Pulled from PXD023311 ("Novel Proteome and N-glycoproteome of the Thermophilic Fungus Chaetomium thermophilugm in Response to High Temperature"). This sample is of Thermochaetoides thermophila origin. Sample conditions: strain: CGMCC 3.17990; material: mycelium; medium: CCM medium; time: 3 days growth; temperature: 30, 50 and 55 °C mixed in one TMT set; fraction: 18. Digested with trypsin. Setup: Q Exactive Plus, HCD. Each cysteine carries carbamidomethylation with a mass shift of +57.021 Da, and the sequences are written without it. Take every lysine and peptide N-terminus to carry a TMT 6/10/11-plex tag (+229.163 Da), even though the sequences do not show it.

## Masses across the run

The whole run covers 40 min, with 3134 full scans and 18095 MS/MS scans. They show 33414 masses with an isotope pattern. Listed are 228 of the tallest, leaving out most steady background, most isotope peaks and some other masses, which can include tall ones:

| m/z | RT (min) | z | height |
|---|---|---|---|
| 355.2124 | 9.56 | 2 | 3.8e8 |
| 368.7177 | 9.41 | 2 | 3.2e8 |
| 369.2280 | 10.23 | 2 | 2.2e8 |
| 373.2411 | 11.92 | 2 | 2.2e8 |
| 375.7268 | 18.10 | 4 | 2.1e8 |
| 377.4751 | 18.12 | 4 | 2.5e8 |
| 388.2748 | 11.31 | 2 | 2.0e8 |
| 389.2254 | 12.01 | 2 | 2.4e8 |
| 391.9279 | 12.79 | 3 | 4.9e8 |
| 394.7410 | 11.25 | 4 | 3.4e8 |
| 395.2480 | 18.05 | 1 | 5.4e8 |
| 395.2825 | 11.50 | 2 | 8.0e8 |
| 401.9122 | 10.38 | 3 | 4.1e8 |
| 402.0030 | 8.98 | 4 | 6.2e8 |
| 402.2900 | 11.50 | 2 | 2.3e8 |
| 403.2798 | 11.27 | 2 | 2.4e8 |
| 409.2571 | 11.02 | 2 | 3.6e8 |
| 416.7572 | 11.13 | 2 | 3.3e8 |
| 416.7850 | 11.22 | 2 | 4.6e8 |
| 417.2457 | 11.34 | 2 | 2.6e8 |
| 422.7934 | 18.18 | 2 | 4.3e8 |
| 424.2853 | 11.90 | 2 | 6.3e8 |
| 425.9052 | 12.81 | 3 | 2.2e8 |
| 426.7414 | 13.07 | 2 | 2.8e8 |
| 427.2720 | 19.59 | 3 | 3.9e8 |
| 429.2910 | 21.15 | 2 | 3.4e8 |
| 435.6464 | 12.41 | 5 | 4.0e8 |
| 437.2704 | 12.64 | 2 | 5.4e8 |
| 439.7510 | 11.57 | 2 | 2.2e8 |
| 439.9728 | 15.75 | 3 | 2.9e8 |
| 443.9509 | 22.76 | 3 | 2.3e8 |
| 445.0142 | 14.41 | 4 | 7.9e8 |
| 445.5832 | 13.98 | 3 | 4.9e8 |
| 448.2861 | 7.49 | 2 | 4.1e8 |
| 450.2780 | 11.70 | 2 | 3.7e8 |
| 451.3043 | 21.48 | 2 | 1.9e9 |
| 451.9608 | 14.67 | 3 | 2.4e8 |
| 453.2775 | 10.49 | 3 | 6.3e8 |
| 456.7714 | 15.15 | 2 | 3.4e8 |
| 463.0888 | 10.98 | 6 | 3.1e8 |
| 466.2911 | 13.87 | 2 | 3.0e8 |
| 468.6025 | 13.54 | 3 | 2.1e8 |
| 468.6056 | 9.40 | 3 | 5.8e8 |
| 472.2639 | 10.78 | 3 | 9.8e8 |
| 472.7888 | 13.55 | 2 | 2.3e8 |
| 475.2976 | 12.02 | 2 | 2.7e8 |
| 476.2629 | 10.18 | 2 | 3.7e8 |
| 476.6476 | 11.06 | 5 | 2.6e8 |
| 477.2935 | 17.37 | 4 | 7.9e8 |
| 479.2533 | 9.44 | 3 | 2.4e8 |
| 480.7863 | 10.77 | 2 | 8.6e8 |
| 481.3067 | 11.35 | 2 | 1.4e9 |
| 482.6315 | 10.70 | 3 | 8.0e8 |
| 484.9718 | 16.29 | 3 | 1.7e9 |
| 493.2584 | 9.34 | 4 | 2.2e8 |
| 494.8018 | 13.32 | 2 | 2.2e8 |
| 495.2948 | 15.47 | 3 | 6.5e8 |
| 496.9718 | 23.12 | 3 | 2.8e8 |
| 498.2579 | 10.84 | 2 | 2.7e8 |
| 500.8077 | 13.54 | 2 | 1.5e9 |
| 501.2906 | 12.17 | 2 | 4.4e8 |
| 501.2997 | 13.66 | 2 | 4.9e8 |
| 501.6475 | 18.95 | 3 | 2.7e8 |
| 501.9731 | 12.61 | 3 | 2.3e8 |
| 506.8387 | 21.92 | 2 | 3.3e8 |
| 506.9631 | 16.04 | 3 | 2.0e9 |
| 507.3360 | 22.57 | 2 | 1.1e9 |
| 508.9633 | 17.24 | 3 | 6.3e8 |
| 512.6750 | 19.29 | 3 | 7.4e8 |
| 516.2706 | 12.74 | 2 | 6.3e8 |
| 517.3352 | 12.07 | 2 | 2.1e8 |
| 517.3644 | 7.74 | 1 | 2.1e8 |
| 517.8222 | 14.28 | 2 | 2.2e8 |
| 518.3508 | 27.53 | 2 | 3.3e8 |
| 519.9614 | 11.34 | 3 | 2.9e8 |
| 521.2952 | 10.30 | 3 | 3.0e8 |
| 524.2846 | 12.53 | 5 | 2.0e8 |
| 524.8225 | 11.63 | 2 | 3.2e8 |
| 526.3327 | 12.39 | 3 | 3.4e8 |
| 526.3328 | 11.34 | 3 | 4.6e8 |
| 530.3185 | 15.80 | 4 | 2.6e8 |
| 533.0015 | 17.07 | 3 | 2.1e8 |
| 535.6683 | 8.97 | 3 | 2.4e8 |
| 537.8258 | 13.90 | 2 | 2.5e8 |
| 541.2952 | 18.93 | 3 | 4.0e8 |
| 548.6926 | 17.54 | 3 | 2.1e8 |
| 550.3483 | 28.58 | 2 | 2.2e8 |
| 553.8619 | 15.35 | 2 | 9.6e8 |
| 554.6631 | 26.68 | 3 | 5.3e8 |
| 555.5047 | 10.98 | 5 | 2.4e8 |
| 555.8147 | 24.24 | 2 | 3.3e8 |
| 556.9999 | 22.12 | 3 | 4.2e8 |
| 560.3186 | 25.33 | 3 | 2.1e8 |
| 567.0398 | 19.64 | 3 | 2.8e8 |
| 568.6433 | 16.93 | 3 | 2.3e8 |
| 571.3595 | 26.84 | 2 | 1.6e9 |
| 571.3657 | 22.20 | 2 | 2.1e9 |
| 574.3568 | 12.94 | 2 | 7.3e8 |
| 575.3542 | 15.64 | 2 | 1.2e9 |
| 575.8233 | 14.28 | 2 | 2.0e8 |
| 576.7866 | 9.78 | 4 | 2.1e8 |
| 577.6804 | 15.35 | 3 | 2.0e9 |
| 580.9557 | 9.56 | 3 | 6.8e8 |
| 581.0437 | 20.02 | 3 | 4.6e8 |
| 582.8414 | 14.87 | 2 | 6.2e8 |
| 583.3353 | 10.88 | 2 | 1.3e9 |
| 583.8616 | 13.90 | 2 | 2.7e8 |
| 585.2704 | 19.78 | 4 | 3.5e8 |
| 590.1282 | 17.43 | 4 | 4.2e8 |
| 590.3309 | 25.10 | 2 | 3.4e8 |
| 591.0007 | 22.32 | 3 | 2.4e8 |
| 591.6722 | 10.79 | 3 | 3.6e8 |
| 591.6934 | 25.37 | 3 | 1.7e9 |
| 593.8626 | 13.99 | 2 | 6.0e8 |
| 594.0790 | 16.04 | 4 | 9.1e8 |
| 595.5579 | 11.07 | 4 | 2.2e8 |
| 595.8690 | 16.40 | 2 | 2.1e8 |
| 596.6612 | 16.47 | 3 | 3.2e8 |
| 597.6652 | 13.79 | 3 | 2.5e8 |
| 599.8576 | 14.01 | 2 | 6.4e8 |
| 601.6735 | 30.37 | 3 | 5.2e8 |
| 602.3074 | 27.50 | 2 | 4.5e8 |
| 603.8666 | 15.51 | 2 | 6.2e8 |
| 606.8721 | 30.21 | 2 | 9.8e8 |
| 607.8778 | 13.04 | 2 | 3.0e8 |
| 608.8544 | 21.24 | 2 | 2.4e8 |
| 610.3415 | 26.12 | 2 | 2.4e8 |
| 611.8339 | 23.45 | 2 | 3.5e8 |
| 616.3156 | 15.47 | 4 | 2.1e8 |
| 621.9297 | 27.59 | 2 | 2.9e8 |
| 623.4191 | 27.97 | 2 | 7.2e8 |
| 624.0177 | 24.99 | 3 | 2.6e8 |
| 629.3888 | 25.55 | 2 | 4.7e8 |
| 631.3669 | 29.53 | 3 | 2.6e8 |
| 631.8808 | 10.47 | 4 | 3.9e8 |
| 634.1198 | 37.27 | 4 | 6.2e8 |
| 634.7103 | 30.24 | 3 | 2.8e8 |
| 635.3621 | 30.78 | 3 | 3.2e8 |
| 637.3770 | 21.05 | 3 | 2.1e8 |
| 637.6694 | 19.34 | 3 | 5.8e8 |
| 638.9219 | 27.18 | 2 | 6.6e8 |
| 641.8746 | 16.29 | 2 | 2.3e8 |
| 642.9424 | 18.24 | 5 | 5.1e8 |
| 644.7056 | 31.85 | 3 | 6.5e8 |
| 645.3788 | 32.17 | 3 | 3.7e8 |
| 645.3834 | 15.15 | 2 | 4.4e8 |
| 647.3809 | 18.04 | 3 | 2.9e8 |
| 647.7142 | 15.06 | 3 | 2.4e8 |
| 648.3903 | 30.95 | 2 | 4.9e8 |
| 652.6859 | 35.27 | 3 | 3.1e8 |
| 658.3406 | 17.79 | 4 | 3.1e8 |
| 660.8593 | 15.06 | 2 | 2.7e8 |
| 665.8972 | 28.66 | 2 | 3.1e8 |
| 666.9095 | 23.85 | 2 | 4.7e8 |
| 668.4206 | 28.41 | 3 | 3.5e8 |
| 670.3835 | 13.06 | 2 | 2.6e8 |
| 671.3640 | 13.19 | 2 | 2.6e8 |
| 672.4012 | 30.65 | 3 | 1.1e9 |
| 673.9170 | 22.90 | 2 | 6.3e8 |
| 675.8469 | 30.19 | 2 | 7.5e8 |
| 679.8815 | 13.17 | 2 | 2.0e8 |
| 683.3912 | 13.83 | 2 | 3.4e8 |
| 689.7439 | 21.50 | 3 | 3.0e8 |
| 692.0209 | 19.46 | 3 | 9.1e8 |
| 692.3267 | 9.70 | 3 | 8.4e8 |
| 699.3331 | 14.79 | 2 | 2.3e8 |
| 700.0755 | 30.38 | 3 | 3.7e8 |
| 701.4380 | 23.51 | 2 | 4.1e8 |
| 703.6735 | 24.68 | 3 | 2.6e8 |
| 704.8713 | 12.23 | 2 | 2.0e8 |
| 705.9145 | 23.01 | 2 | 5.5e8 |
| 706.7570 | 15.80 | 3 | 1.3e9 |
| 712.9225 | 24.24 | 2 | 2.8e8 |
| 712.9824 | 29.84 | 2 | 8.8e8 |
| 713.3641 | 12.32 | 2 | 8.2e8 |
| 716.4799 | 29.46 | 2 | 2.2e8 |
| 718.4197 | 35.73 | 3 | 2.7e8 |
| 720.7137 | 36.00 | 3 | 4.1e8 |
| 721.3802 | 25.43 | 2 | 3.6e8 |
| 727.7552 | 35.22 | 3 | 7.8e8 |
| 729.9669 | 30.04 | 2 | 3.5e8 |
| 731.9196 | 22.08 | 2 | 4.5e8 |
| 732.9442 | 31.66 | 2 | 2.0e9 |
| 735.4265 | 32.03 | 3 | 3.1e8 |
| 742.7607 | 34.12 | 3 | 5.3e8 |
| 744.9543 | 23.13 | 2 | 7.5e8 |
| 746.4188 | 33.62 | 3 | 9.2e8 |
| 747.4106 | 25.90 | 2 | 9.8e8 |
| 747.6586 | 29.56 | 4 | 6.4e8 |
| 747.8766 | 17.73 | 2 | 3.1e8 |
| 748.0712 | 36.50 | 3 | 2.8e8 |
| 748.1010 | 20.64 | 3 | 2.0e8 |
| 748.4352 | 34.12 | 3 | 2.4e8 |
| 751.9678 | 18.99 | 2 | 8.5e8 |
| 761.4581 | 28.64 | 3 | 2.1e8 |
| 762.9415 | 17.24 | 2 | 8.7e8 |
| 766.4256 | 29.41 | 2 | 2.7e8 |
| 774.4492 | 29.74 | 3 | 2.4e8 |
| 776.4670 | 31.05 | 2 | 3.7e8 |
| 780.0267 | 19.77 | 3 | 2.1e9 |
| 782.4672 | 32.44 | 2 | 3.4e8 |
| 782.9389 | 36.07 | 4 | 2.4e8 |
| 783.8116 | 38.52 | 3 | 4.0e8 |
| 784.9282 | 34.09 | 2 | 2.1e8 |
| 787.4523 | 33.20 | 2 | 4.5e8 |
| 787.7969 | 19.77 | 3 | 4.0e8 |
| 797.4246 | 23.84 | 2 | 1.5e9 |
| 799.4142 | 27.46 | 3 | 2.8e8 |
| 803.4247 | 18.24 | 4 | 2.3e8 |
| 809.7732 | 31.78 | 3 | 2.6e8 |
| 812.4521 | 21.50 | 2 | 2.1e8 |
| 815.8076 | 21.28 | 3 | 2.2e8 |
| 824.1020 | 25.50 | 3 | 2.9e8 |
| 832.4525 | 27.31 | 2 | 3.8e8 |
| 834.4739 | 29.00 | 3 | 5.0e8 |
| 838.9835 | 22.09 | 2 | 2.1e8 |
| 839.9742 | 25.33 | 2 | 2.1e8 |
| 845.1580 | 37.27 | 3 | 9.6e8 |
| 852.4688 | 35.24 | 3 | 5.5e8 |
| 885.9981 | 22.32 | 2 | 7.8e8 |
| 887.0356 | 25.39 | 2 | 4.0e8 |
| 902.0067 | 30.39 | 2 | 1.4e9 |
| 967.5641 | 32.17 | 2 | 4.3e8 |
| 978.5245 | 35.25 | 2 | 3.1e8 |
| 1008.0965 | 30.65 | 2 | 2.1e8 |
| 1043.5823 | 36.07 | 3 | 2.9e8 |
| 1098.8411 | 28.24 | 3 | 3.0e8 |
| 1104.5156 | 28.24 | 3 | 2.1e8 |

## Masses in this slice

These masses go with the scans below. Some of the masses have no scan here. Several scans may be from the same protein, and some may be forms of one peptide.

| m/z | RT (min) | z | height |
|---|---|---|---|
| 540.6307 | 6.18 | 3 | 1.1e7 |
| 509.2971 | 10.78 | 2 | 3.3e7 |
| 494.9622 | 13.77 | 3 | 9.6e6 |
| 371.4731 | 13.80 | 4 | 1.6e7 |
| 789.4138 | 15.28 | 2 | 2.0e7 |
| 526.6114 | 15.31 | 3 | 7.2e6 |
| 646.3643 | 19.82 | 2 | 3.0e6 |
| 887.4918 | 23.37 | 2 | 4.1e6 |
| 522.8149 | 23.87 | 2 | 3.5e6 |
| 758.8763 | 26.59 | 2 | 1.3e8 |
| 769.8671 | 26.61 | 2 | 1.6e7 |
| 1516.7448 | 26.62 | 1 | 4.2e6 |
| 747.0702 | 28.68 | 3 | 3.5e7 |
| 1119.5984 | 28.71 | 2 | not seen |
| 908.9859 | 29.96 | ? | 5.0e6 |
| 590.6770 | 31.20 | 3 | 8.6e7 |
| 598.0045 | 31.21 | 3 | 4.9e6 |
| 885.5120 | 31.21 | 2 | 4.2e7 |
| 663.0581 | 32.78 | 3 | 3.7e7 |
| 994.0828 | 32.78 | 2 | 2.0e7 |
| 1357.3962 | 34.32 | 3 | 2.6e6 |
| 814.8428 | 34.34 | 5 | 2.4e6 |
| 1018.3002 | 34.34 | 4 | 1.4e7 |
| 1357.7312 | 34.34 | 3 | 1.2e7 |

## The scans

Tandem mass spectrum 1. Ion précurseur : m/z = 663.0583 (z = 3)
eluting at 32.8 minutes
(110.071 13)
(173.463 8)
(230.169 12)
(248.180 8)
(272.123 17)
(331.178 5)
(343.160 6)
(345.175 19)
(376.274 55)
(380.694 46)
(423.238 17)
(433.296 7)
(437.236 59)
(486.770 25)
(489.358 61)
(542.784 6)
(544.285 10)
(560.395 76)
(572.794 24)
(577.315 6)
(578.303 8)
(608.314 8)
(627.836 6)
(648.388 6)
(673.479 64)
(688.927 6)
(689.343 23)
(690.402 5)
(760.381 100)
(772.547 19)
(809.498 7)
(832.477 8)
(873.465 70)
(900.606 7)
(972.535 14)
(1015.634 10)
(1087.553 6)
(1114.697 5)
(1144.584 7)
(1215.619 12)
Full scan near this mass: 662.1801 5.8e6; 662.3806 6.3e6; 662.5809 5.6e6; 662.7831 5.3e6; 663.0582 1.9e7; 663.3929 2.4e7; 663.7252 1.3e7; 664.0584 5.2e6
Possible sequences:
#1 QGYQ(-17.03)AIVDGAVLAIK | likely
#2 Q(-17.03)GYQAIVDGAVLAIK | long shot
Protein: Neutral ceramidase (CTHT_0041230, G0SA72, Chaetomium thermophilum), if the peptide is right
Peak annotations for the leading candidate:
- b5, 760.381
- y3, 560.395
- b6, 873.465
- y4, 673.479
- y2, 489.358
- y1, 376.274
- b4, 689.343
- y5, 772.547
- int. VDG, 272.123
- b7, 972.535
- b10, 1215.619
- intact tag, 230.169
- y8, 1015.634
- y7, 900.606
- b9, 1144.584
- b8, 1087.553
- int. VDGA, 343.160
- y9, 1114.697

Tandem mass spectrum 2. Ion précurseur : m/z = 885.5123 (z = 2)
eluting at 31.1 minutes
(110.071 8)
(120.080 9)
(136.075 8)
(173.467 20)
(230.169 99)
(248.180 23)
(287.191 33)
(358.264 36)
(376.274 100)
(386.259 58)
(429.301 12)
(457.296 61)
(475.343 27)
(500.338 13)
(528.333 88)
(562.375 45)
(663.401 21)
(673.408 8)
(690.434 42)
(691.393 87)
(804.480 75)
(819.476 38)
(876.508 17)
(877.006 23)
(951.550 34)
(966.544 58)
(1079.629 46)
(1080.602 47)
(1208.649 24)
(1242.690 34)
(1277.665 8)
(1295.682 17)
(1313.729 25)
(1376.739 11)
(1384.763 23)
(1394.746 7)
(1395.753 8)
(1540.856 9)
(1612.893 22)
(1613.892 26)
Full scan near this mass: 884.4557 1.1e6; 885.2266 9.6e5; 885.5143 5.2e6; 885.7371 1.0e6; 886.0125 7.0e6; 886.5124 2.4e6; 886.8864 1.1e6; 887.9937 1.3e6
Possible sequences:
#1 GVAAYLFEQSVK | near certain
Protein: Neutral ceramidase (CTHT_0041230, G0SA72, Chaetomium thermophilum)
Peak annotations:
- y1, 376.274
- intact tag, 230.169
- b4, 528.333
- b5, 691.393
- b6, 804.480
- b3, 457.296
- y6, 966.544
- b2, 386.259
- y7, 1079.629
- y3, 562.375
- y4, 690.434
- y5, 819.476
- a2, 358.264
- y8, 1242.690
- b7, 951.550
- b1, 287.191
- y2, 475.343
- y9, 1313.729
- b9, 1208.649
- parent-NH3(2+), 877.006
- y10, 1384.763
- a5, 663.401
- b10, 1295.682
- parent-H2O(2+), 876.508
- a4, 500.338
- a3, 429.301
- b11-H2O, 1376.739
- imm. F, 120.080
- imm. Y, 136.075
- y4-NH3, 673.408
- b10-H2O, 1277.665
- b11+i, 1395.753
- b11, 1394.746

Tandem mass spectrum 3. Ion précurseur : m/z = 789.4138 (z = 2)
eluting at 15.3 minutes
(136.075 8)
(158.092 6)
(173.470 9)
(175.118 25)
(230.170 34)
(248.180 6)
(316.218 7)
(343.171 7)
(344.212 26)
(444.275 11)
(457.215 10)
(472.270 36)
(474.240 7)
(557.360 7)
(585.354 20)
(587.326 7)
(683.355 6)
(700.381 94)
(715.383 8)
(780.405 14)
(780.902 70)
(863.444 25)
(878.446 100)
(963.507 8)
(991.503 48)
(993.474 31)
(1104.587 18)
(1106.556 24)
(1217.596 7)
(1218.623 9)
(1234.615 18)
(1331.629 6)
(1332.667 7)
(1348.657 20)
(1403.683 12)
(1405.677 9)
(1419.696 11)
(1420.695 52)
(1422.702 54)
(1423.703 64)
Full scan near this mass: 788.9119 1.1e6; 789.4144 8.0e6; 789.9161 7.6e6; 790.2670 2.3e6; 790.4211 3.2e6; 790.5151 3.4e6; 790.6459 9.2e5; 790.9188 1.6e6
Possible sequences:
#1 NQIDYQINNAR | near certain
Protein: Endocytosis protein 3 (CTHT_0038390, G0S8K3, Chaetomium thermophilum)
Peak annotations:
- y7, 878.446
- b4, 700.381
- parent-NH3(2+), 780.902
- b6, 991.503
- b2, 472.270
- intact tag, 230.170
- y8, 993.474
- b1, 344.212
- b5, 863.444
- y1, 175.118
- y9, 1106.556
- b3, 585.354
- y10, 1234.615
- b7, 1104.587
- parent-H2O(2+), 780.405
- a2, 444.275
- y4-NH3, 457.215
- b8, 1218.623
- y6, 715.383
- imm. Y, 136.075
- a6, 963.507
- y10-NH3, 1217.596
- y3-NH3, 343.171
- b9, 1332.667
- y4, 474.240
- a3, 557.360
- y5, 587.326
- a1, 316.218
- b4-NH3, 683.355
- y1-NH3, 158.092

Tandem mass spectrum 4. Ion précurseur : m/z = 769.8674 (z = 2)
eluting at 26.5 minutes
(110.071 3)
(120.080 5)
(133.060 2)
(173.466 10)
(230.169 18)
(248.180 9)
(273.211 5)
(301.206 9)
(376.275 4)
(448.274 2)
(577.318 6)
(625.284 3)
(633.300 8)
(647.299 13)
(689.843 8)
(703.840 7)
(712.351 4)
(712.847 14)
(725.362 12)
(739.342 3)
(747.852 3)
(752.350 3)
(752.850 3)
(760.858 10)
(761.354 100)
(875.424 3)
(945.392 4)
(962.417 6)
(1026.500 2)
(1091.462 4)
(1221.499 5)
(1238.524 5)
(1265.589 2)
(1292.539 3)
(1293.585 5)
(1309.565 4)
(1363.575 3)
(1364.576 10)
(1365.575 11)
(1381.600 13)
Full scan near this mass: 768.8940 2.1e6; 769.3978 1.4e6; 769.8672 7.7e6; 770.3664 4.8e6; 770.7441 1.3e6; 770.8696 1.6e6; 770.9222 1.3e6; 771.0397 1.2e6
Possible sequences: unknown

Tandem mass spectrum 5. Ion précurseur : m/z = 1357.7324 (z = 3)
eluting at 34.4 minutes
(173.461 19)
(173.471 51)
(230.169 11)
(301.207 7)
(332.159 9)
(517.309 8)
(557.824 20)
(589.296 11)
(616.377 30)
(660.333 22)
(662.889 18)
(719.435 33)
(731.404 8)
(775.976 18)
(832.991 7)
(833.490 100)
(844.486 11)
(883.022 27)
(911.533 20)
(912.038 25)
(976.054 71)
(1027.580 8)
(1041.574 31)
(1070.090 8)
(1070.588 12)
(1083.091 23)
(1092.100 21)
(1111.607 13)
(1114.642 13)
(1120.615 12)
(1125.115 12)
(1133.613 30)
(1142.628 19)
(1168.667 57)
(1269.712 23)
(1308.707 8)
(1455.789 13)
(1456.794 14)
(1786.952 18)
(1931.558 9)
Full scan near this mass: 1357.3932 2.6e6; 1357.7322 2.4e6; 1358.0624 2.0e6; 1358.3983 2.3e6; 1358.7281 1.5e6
Possible sequences:
#1 ACQAPKPILLDVGEMTTPYAWTPNIIDVQTLR with an M+1 precursor | near certain
Protein: Neutral ceramidase (CTHT_0041230, G0SA72, Chaetomium thermophilum)
Peak annotations:
- b11(2+), 833.490
- b14(2+), 976.054
- y10, 1168.667
- b9(2+), 719.435
- b15(2+), 1041.574
- y5, 616.377
- b17-H2O(2+), 1133.613
- b12(2+), 883.022
- b13(2+)+i, 912.038
- b16-H2O(2+), 1083.091
- y11, 1269.712
- b4, 660.333
- b16(2+), 1092.100
- b6(2+), 557.824
- b13(2+), 911.533
- b17(2+), 1142.628
- b8(2+), 662.889
- b10(2+), 775.976
- y15, 1786.952
- y12+i, 1456.794
- b6, 1114.642
- y12, 1455.789
- y7, 844.486
- b3, 589.296
- intact tag, 230.169
- int. PYA, 332.159
- y6, 731.404
- y4, 517.309
- b1, 301.207

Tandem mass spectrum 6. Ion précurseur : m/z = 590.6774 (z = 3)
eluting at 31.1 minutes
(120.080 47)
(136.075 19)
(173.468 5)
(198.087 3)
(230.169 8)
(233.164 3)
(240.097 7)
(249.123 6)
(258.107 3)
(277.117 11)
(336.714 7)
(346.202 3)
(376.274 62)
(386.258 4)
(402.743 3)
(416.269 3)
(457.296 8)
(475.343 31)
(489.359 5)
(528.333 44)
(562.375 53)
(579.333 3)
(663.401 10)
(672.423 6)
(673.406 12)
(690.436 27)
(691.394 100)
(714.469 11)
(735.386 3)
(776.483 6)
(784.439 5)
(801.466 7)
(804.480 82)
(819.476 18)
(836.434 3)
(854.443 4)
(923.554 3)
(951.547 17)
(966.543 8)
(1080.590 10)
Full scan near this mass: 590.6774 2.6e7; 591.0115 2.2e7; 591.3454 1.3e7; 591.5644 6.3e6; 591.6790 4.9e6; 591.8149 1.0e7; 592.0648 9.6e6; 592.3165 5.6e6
Same neutral mass as scan 2, in a different charge state and at about the same time. Recurring here: scan 2's b6, b7, y1, y2, y3, y4, y5 and y6.
Possible sequences:
#1 GVAAYLFEQSVK | near certain
Protein: Neutral ceramidase (CTHT_0041230, G0SA72, Chaetomium thermophilum)
Peak annotations:
- b5, 691.394
- b6, 804.480
- y1, 376.274
- y3, 562.375
- imm. F, 120.080
- b4, 528.333
- y2, 475.343
- y4, 690.436
- imm. Y, 136.075
- y5, 819.476
- b7, 951.547
- y4-NH3, 673.406
- int. FE, 277.117
- a5, 663.401
- b8, 1080.590
- y6, 966.543
- b3, 457.296
- intact tag, 230.169
- y5-H2O, 801.466
- int. EQ-H2O, 240.097
- y4-H2O(2+), 336.714
- int. FE-CO, 249.123
- a6, 776.483
- y4-H2O, 672.423
- b2, 386.258
- a7, 923.554
- int. EQ, 258.107

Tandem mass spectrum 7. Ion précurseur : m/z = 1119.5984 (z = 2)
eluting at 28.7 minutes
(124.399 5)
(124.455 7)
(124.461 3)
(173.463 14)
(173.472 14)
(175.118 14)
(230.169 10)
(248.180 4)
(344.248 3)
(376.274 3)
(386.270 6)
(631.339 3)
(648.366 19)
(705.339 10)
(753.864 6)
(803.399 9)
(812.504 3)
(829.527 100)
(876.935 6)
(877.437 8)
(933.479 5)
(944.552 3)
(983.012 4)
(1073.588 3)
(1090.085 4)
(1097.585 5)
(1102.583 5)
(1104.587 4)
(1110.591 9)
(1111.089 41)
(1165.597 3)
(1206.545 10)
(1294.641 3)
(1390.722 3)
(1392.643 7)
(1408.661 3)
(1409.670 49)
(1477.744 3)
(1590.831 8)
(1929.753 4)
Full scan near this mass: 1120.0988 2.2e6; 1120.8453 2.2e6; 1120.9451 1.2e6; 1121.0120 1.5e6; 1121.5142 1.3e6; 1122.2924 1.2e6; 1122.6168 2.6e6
Possible sequences:
#1 RFDLSTSEEDPVFIVVR | near certain
Protein: Eukaryotic translation initiation factor 3 subunit D (CTHT_0003590, G0RZN4, Chaetomium thermophilum)
Peak annotations:
- y7, 829.527
- b10, 1409.670
- parent-NH3(2+), 1111.089
- b3, 648.366
- y1, 175.118
- b10(2+), 705.339
- intact tag, 230.169
- b12(2+), 803.399
- parent-H2O(2+), 1110.591
- b13(2+)+i, 877.437
- y14, 1590.831
- b10-NH3, 1392.643
- b1, 386.270
- b11(2+), 753.864
- b13(2+), 876.935
- b14(2+), 933.479
- b15(2+), 983.012
- y8, 944.552
- b9, 1294.641
- b3-NH3, 631.339
- b8, 1165.597
- y9, 1073.588
- y12, 1390.722
- y7-NH3, 812.504
- y13, 1477.744

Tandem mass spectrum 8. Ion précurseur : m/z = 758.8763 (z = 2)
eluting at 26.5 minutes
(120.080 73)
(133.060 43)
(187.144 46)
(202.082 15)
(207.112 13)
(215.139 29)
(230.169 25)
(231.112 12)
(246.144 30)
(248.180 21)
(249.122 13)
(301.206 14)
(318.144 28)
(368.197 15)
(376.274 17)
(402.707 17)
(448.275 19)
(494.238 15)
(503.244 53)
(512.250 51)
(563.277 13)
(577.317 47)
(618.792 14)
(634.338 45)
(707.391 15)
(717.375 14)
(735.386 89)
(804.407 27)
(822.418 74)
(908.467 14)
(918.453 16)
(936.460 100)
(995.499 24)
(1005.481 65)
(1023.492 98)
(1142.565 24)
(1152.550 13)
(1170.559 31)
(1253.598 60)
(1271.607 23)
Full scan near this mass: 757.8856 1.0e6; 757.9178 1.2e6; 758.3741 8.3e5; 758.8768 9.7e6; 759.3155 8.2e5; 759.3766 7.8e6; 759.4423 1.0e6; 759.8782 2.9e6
Possible sequences:
#1 AFEGTSNSFTLN | near certain
Protein: Neutral ceramidase (CTHT_0041230, G0SA72, Chaetomium thermophilum)
Peak annotations:
- b7, 936.460
- b8, 1023.492
- b5, 735.386
- b6, 822.418
- imm. F, 120.080
- b8-H2O, 1005.481
- b10-H2O, 1253.598
- b3, 577.317
- int. TL-CO, 187.144
- b4, 634.338
- y1, 133.060
- b9, 1170.559
- y2, 246.144
- int. TL, 215.139
- b6-H2O, 804.407
- intact tag, 230.169
- a9, 1142.565
- a8, 995.499
- b10, 1271.607
- b2, 448.275
- b7-H2O, 918.453
- a5, 707.391
- int. SN, 202.082
- b1, 301.206
- b5-H2O, 717.375
- a7, 908.467
- b9-H2O, 1152.550
- int. FT, 249.122
- y5-H2O, 563.277
- int. FT-H2O, 231.112

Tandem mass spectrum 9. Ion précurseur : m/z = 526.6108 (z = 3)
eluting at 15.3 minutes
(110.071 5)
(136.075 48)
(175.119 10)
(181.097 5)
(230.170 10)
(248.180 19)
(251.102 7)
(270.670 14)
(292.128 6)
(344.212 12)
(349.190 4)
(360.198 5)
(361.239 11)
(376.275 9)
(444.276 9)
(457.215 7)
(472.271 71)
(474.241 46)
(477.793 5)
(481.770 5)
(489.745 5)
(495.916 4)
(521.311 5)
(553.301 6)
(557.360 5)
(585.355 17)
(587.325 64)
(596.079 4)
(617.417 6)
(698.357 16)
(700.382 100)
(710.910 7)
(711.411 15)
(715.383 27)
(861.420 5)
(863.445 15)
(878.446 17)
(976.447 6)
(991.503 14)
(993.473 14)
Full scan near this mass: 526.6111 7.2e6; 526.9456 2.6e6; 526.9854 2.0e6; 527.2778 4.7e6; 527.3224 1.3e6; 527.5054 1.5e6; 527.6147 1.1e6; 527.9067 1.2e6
Same neutral mass as scan 3, in a different charge state and at about the same time. The peaks in common include scan 3's b5, b6, y1, y4, y5, y6, y7 and y8.
Possible sequences:
#1 NQIDYQINNAR | near certain
Protein: Endocytosis protein 3 (CTHT_0038390, G0S8K3, Chaetomium thermophilum)
Peak annotations:
- b4, 700.382
- b2, 472.271
- y5, 587.325
- imm. Y, 136.075
- y4, 474.241
- y6, 715.383
- y7, 878.446
- b3, 585.355
- y6-NH3, 698.357
- b5, 863.445
- y8, 993.473
- b6, 991.503
- b1, 344.212
- intact tag, 230.170
- y1, 175.119
- a2, 444.276
- y4-NH3, 457.215
- int. YQ, 292.128
- y8-NH3, 976.447
- y3, 360.198
- a3, 557.360
- y7-NH3, 861.420

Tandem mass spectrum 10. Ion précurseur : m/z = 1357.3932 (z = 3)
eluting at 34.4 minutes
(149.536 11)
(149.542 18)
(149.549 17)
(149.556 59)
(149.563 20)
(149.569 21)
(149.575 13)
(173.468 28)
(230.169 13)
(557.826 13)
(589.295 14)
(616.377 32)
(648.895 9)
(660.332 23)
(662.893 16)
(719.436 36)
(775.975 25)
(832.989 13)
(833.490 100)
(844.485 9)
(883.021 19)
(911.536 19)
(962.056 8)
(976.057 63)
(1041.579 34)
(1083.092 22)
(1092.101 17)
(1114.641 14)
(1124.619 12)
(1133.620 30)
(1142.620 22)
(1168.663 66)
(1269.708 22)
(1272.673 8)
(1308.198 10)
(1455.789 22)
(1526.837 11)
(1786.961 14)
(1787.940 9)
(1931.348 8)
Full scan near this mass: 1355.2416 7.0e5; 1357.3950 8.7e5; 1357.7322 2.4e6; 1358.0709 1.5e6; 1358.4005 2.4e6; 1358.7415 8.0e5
Possible sequences:
#1 ACQAPKPILLDVGEMTTPYAWTPNIIDVQTLR | near certain
Protein: Neutral ceramidase (CTHT_0041230, G0SA72, Chaetomium thermophilum)
Peak annotations:
- b11(2+), 833.490
- y10, 1168.663
- b14(2+), 976.057
- b9(2+), 719.436
- b15(2+), 1041.579
- y5, 616.377
- b17-H2O(2+), 1133.620
- b10(2+), 775.975
- b4, 660.332
- y11, 1269.708
- b17(2+), 1142.620
- y12, 1455.789
- b16-H2O(2+), 1083.092
- b12(2+), 883.021
- b13(2+), 911.536
- b16(2+), 1092.101
- b8(2+), 662.893
- b6, 1114.641
- b3, 589.295
- y15, 1786.961
- b6(2+), 557.826
- intact tag, 230.169
- y13, 1526.837
- b20(2+), 1308.198
- y7, 844.485
- b19(2+), 1272.673

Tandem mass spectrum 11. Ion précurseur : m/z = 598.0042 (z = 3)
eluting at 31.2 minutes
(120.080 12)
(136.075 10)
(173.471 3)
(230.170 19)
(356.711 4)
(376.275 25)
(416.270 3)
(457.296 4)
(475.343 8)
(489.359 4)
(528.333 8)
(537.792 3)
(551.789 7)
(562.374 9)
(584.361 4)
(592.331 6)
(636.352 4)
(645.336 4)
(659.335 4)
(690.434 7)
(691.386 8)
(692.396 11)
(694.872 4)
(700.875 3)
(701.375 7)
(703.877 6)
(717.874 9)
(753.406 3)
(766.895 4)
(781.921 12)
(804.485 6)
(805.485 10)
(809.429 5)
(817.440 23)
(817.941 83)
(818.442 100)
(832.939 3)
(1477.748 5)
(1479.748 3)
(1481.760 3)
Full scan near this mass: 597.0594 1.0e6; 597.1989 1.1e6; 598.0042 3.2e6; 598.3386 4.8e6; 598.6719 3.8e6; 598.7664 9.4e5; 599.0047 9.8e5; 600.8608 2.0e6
Compared with scan 6, this peptide measures about 21.98 Da heavier. Shared peaks include that scan's b3, b4, b6, y1, y2, y3 and y4.
Possible sequences:
#1 GVAAYLFEQSVK and a sodium ion in place of a proton (+21.982 Da), position not fixed by the fragments | very likely
Protein: Neutral ceramidase (CTHT_0041230, G0SA72, Chaetomium thermophilum)
Peak annotations:
- y1, 376.275
- intact tag, 230.170
- imm. F, 120.080
- imm. Y, 136.075
- y3, 562.374
- b4, 528.333
- y2, 475.343
- y4, 690.434
- b6, 804.485
- y10(2+), 703.877
- parent-NH3(3+), 592.331
- y10-H2O(2+), 694.872
- b3, 457.296
- y11(2+), 753.406

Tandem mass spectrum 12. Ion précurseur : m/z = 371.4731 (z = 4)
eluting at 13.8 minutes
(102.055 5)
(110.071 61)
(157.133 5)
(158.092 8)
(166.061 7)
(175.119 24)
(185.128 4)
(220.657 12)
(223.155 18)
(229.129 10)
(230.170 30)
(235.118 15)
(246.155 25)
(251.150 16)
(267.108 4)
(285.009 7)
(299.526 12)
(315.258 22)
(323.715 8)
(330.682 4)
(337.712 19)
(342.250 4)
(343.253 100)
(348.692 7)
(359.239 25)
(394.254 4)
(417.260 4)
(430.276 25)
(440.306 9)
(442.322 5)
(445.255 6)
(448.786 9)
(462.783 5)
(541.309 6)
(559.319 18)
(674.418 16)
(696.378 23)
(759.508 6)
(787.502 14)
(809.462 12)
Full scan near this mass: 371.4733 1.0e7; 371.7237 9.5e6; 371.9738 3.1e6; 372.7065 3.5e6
Possible sequences:
#1 LPPHLHEALAR | near certain
Protein: Nucleoporin NIC96 (NIC96, G0S024, Chaetomium thermophilum)
Peak annotations:
- b1, 343.253
- imm. H, 110.071
- intact tag, 230.170
- y2, 246.155
- y4, 430.276
- y3, 359.239
- y1, 175.119
- y6, 696.378
- a1, 315.258
- b4(2+), 337.712
- int. HL-CO, 223.155
- y5, 559.319
- int. HL, 251.150
- b4, 674.418
- int. PH, 235.118
- b5, 787.502
- y7, 809.462
- y2-NH3, 229.129
- b2, 440.306
- y1-NH3, 158.092
- y6(2+), 348.692
- int. PPHL, 445.255
- a5, 759.508
- y5-H2O, 541.309
- b6(2+), 462.783
- int. AL-CO, 157.133
- imm. E, 102.055
- int. HE, 267.108
- int. AL, 185.128
- b5(2+), 394.254

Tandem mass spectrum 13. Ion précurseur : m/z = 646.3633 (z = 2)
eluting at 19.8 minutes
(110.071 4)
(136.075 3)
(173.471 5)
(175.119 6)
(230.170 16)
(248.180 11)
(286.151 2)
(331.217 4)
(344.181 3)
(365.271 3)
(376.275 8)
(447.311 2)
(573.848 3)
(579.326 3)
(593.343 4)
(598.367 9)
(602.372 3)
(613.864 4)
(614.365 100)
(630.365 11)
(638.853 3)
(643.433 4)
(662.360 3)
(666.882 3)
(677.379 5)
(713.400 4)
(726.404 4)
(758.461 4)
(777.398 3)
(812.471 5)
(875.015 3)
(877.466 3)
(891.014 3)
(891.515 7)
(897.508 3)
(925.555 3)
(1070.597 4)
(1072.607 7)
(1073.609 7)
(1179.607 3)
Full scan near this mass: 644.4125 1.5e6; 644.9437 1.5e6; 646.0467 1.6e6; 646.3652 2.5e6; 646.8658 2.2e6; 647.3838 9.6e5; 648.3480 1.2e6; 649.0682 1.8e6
Possible sequences:
#1 TIADM(+15.99)VLQR | very likely
Protein: Eukaryotic translation initiation factor 3 subunit D (CTHT_0003590, G0RZN4, Chaetomium thermophilum)
Peak annotations:
- parent-CH4SO(2+), 614.365
- intact tag, 230.170
- b4, 630.365
- y5-CH4SO, 598.367
- y1, 175.119
- b6-CH4SO, 812.471
- b5-CH4SO, 713.400
- b1, 331.217
- a4, 602.372
- y8-CH4SO, 897.508
- b7-CH4SO, 925.555
- b5, 777.398
- y5, 662.360
- y2-NH3, 286.151

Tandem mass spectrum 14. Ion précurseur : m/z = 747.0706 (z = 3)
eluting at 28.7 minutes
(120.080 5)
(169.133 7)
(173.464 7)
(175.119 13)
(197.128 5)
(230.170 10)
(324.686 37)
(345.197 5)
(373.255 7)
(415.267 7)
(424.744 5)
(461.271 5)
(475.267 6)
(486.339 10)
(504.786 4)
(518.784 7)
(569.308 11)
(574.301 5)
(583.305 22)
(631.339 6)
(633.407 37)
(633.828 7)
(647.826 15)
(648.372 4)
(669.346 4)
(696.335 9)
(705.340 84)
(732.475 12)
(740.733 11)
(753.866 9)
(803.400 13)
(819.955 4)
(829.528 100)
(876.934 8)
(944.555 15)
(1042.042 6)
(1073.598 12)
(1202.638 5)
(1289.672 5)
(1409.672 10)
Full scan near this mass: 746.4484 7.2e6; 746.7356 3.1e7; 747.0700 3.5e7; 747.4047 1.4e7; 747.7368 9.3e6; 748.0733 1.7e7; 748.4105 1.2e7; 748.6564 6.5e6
Possible sequences:
#1 RFDLSTSEEDPVFIVVR with an M+1 precursor | near certain
Protein: Eukaryotic translation initiation factor 3 subunit D (CTHT_0003590, G0RZN4, Chaetomium thermophilum)
Peak annotations:
- y7, 829.528
- b10(2+), 705.340
- y5, 633.407
- b3(2+), 324.686
- b8(2+), 583.305
- y8, 944.555
- b9(2+), 647.826
- y1, 175.119
- b12(2+), 803.400
- y6, 732.475
- y9, 1073.598
- parent-H2O(3+), 740.733
- y4, 486.339
- intact tag, 230.170
- b10, 1409.672
- b10-H2O(2+), 696.335
- b11(2+), 753.866
- b13(2+), 876.934
- int. PV-CO, 169.133
- y3, 373.255
- b7(2+), 518.784
- y7(2+), 415.267
- b3-NH3, 631.339
- b6(2+), 475.267
- imm. F, 120.080
- b5(2+), 424.744
- int. PV, 197.128
- y10, 1202.638
- b8-H2O(2+), 574.301
- y11, 1289.672
- b3, 648.372

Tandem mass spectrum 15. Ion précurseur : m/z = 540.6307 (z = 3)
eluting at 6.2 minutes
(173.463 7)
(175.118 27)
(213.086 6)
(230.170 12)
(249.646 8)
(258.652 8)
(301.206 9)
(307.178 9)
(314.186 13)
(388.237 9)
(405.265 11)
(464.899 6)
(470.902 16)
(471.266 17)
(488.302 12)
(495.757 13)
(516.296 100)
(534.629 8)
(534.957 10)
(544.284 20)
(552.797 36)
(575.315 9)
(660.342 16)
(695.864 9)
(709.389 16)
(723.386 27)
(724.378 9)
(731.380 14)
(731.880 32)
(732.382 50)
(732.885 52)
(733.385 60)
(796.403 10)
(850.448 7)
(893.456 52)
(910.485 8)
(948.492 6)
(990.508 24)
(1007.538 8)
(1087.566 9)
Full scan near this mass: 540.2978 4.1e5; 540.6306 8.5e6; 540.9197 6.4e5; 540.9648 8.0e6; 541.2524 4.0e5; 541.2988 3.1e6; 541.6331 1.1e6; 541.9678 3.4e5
Possible sequences:
#1 ASQPPPGERPAQR | near certain
Protein: Nucleoporin NIC96 (NIC96, G0S024, Chaetomium thermophilum)
Peak annotations:
- b3, 516.296
- y8-NH3, 893.456
- y10(2+), 552.797
- y1, 175.118
- b12(2+), 723.386
- y9-NH3, 990.508
- y10-NH3(2+), 544.284
- y4, 471.266
- y12(2+), 660.342
- y5(2+), 314.186
- y9-NH3(2+), 495.757
- intact tag, 230.170
- a3, 488.302
- y7-NH3, 796.403
- parent-NH3(3+), 534.957
- y10-NH3, 1087.566
- b2, 388.237
- b1, 301.206
- b9(2+), 575.315
- parent-H2O(3+), 534.629
- y9, 1007.538
- y8, 910.485

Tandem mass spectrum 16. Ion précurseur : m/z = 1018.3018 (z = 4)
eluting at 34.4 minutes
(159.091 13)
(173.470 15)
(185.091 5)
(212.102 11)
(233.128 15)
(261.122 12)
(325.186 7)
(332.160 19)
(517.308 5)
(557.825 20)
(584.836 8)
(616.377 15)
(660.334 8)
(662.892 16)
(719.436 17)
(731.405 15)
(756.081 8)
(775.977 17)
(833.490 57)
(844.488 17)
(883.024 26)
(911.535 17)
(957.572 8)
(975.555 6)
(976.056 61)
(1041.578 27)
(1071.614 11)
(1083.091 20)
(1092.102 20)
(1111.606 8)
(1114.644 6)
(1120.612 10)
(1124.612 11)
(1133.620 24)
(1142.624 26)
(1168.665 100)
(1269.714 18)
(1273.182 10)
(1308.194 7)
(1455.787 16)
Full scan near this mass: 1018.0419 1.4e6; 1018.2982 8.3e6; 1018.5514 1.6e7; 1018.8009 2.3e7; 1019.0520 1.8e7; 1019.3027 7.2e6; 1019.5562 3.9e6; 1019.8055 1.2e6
Same neutral mass as scan 10, at another charge and at about the same time. Recurring here: that scan's b16(2+), b17(2+), b20(2+), y5, y7, y10, y11 and y12.
Possible sequences:
#1 ACQAPKPILLDVGEMTTPYAWTPNIIDVQTLR | near certain
Protein: Neutral ceramidase (CTHT_0041230, G0SA72, Chaetomium thermophilum)
Peak annotations:
- y10, 1168.665
- b14(2+), 976.056
- b11(2+), 833.490
- b15(2+), 1041.578
- b17(2+), 1142.624
- b12(2+), 883.024
- b17-H2O(2+), 1133.620
- b6(2+), 557.825
- b16(2+), 1092.102
- b16-H2O(2+), 1083.091
- int. PYA, 332.160
- y11, 1269.714
- b13(2+), 911.535
- y7, 844.488
- b9(2+), 719.436
- b10(2+), 775.977
- b8(2+), 662.892
- y12, 1455.787
- y6, 731.405
- int. PY-CO, 233.128
- y5, 616.377
- imm. W, 159.091
- int. PY, 261.122
- y9, 1071.614
- int. PN, 212.102
- b4, 660.334
- y10(2+), 584.836
- y8, 957.572
- int. PNI, 325.186
- b20(2+), 1308.194
- b6, 1114.644
- y4, 517.308

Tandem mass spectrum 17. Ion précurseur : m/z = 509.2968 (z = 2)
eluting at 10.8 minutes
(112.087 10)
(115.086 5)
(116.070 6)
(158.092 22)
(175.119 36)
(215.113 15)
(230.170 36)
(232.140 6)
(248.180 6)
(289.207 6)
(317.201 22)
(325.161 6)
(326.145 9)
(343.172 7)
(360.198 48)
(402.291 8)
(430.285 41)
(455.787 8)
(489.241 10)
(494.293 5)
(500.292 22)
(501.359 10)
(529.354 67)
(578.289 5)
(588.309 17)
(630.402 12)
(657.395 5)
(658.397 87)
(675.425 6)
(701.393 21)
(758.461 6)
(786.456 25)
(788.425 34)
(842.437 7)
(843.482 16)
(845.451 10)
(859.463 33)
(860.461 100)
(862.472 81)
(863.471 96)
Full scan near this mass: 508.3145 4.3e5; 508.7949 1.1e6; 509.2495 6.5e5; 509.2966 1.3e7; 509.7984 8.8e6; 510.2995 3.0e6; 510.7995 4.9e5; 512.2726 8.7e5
Possible sequences:
#1 SLVEQGR | near certain
Protein: Nucleoporin NIC96 (NIC96, G0S024, Chaetomium thermophilum)
Peak annotations:
- b4, 658.397
- b3, 529.354
- y3, 360.198
- b2, 430.285
- y1, 175.119
- intact tag, 230.170
- b5, 786.456
- parent-H2O(2+), 500.292
- b1, 317.201
- y1-NH3, 158.092
- y6, 701.393
- y5, 588.309
- b6, 843.482
- y2-NH3, 215.113
- a4, 630.402
- a3, 501.359
- imm. R-NH3, 112.087
- y4, 489.241
- a2, 402.291
- y3-NH3, 343.172
- y2, 232.140
- a5, 758.461
- a1, 289.207

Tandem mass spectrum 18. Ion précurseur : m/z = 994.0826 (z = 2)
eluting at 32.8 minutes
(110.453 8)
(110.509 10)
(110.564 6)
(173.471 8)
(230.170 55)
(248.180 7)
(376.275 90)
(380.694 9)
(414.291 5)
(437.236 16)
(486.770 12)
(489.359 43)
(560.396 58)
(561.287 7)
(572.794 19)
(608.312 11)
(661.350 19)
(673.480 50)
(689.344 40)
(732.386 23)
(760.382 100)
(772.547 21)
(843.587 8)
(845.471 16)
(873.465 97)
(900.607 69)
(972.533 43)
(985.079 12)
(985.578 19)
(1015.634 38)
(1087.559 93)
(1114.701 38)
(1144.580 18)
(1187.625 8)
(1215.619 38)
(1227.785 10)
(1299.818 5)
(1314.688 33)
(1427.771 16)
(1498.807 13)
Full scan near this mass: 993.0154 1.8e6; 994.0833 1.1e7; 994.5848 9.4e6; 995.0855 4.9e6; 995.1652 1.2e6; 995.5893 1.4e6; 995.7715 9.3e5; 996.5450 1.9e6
Possible sequences:
#1 Q(-17.03)GYQAIVDGAVLAIK | likely
#2 QGYQ(-17.03)AIVDGAVLAIK | long shot
Protein: Neutral ceramidase (CTHT_0041230, G0SA72, Chaetomium thermophilum), if the peptide is right
Peak annotations for the leading candidate:
- b5, 760.382
- b6, 873.465
- b8, 1087.559
- y1, 376.275
- y7, 900.607
- y3, 560.396
- intact tag, 230.170
- y4, 673.480
- y2, 489.359
- b7, 972.533
- b4, 689.344
- y9, 1114.701
- b10, 1215.619
- y8, 1015.634
- b11, 1314.688
- a5, 732.386
- y5, 772.547
- parent-NH3(2+), 985.578
- a4, 661.350
- b9, 1144.580
- b12, 1427.771
- a6, 845.471
- b13, 1498.807
- parent-H2O(2+), 985.079
- y10, 1227.785
- a10, 1187.625
- y6, 843.587
- b3, 561.287

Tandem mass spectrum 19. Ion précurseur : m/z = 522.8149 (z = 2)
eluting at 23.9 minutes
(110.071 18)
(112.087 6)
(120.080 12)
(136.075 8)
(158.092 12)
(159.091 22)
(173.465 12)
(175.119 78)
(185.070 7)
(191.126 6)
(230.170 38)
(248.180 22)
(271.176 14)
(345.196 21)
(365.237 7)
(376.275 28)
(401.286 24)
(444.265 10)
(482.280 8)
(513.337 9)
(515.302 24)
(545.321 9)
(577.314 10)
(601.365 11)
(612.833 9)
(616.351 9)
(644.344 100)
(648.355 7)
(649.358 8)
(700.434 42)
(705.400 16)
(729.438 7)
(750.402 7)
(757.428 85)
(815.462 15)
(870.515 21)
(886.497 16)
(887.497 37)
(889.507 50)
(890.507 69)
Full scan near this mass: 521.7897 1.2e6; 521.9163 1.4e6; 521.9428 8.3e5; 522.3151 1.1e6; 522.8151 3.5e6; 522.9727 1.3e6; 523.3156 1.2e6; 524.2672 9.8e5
Possible sequences:
#1 DVAELLR | near certain
Protein: VPS9 domain-containing protein (CTHT_0070730, G0SFG5, Chaetomium thermophilum)
Peak annotations:
- b4, 644.344
- b5, 757.428
- y1, 175.119
- y6, 700.434
- intact tag, 230.170
- b3, 515.302
- y3, 401.286
- b6, 870.515
- b1, 345.196
- y2-NH3, 271.176
- y1-NH3, 158.092
- y5, 601.365
- b2, 444.265
- a4, 616.351
- a5, 729.438
- imm. R-NH3, 112.087

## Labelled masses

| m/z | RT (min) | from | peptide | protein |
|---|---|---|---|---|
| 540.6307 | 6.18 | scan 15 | ASQPPPGERPAQR | NIC96 |
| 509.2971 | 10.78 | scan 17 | SLVEQGR | NIC96 |
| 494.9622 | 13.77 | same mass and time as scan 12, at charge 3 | LPPHLHEALAR | NIC96 |
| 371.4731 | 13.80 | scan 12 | LPPHLHEALAR | NIC96 |
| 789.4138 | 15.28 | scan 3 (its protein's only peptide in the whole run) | NQIDYQINNAR | Endocytosis protein 3 (G0S8K3) (rests on one peptide) |
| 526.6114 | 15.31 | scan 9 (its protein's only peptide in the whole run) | NQIDYQINNAR | Endocytosis protein 3 (G0S8K3) (rests on one peptide) |
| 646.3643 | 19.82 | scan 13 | TIADM(+15.99)VLQR | Eukaryotic translation initiation factor 3 subunit D (G0RZN4) |
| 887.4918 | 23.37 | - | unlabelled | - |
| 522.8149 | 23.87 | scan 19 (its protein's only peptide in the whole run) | DVAELLR | VPS9 domain-containing protein (G0SFG5) (rests on one peptide) |
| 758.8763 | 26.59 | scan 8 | AFEGTSNSFTLN | Neutral ceramidase (G0SA72) |
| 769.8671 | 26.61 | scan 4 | unlabelled | - |
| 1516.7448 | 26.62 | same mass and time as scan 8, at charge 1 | AFEGTSNSFTLN | Neutral ceramidase (G0SA72) |
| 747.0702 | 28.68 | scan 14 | RFDLSTSEEDPVFIVVR with an M+1 precursor | Eukaryotic translation initiation factor 3 subunit D (G0RZN4) |
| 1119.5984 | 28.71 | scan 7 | RFDLSTSEEDPVFIVVR | Eukaryotic translation initiation factor 3 subunit D (G0RZN4) |
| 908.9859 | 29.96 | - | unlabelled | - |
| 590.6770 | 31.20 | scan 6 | GVAAYLFEQSVK | Neutral ceramidase (G0SA72) |
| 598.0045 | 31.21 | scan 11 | GVAAYLFEQSVK, carrying a sodium ion in place of a proton (+21.982 Da) at an undetermined site | Neutral ceramidase (G0SA72) |
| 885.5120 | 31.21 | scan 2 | GVAAYLFEQSVK | Neutral ceramidase (G0SA72) |
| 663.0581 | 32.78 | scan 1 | QGYQ(-17.03)AIVDGAVLAIK (uncertain) | Neutral ceramidase (G0SA72), if the peptide is right |
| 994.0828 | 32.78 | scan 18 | Q(-17.03)GYQAIVDGAVLAIK (uncertain) | Neutral ceramidase (G0SA72), if the peptide is right |
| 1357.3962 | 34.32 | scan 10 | ACQAPKPILLDVGEMTTPYAWTPNIIDVQTLR | Neutral ceramidase (G0SA72) |
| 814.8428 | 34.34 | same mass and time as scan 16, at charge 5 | ACQAPKPILLDVGEMTTPYAWTPNIIDVQTLR | Neutral ceramidase (G0SA72) |
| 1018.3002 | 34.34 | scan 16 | ACQAPKPILLDVGEMTTPYAWTPNIIDVQTLR | Neutral ceramidase (G0SA72) |
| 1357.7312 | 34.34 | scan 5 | ACQAPKPILLDVGEMTTPYAWTPNIIDVQTLR with an M+1 precursor | Neutral ceramidase (G0SA72) |

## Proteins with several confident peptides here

- Scans 2, 5, 6, 8, 10, 11 and 16: 3 peptides of Neutral ceramidase (CTHT_0041230, G0SA72, Chaetomium thermophilum). These scans cover residues 283-294, 469-500 and 740-751 of its 751 residues. Scans 1 and 18 may belong here too.
- Scans 7, 13 and 14: 2 peptides of Eukaryotic translation initiation factor 3 subunit D (CTHT_0003590, G0RZN4, Chaetomium thermophilum). These scans cover residues 383-399 and 522-530 of its 1494 residues.
- Scans 12, 15 and 17: 3 peptides of Nucleoporin NIC96 (NIC96, G0S024, Chaetomium thermophilum). These scans cover residues 334-346, 994-1000 and 1098-1108 of its 1112 residues.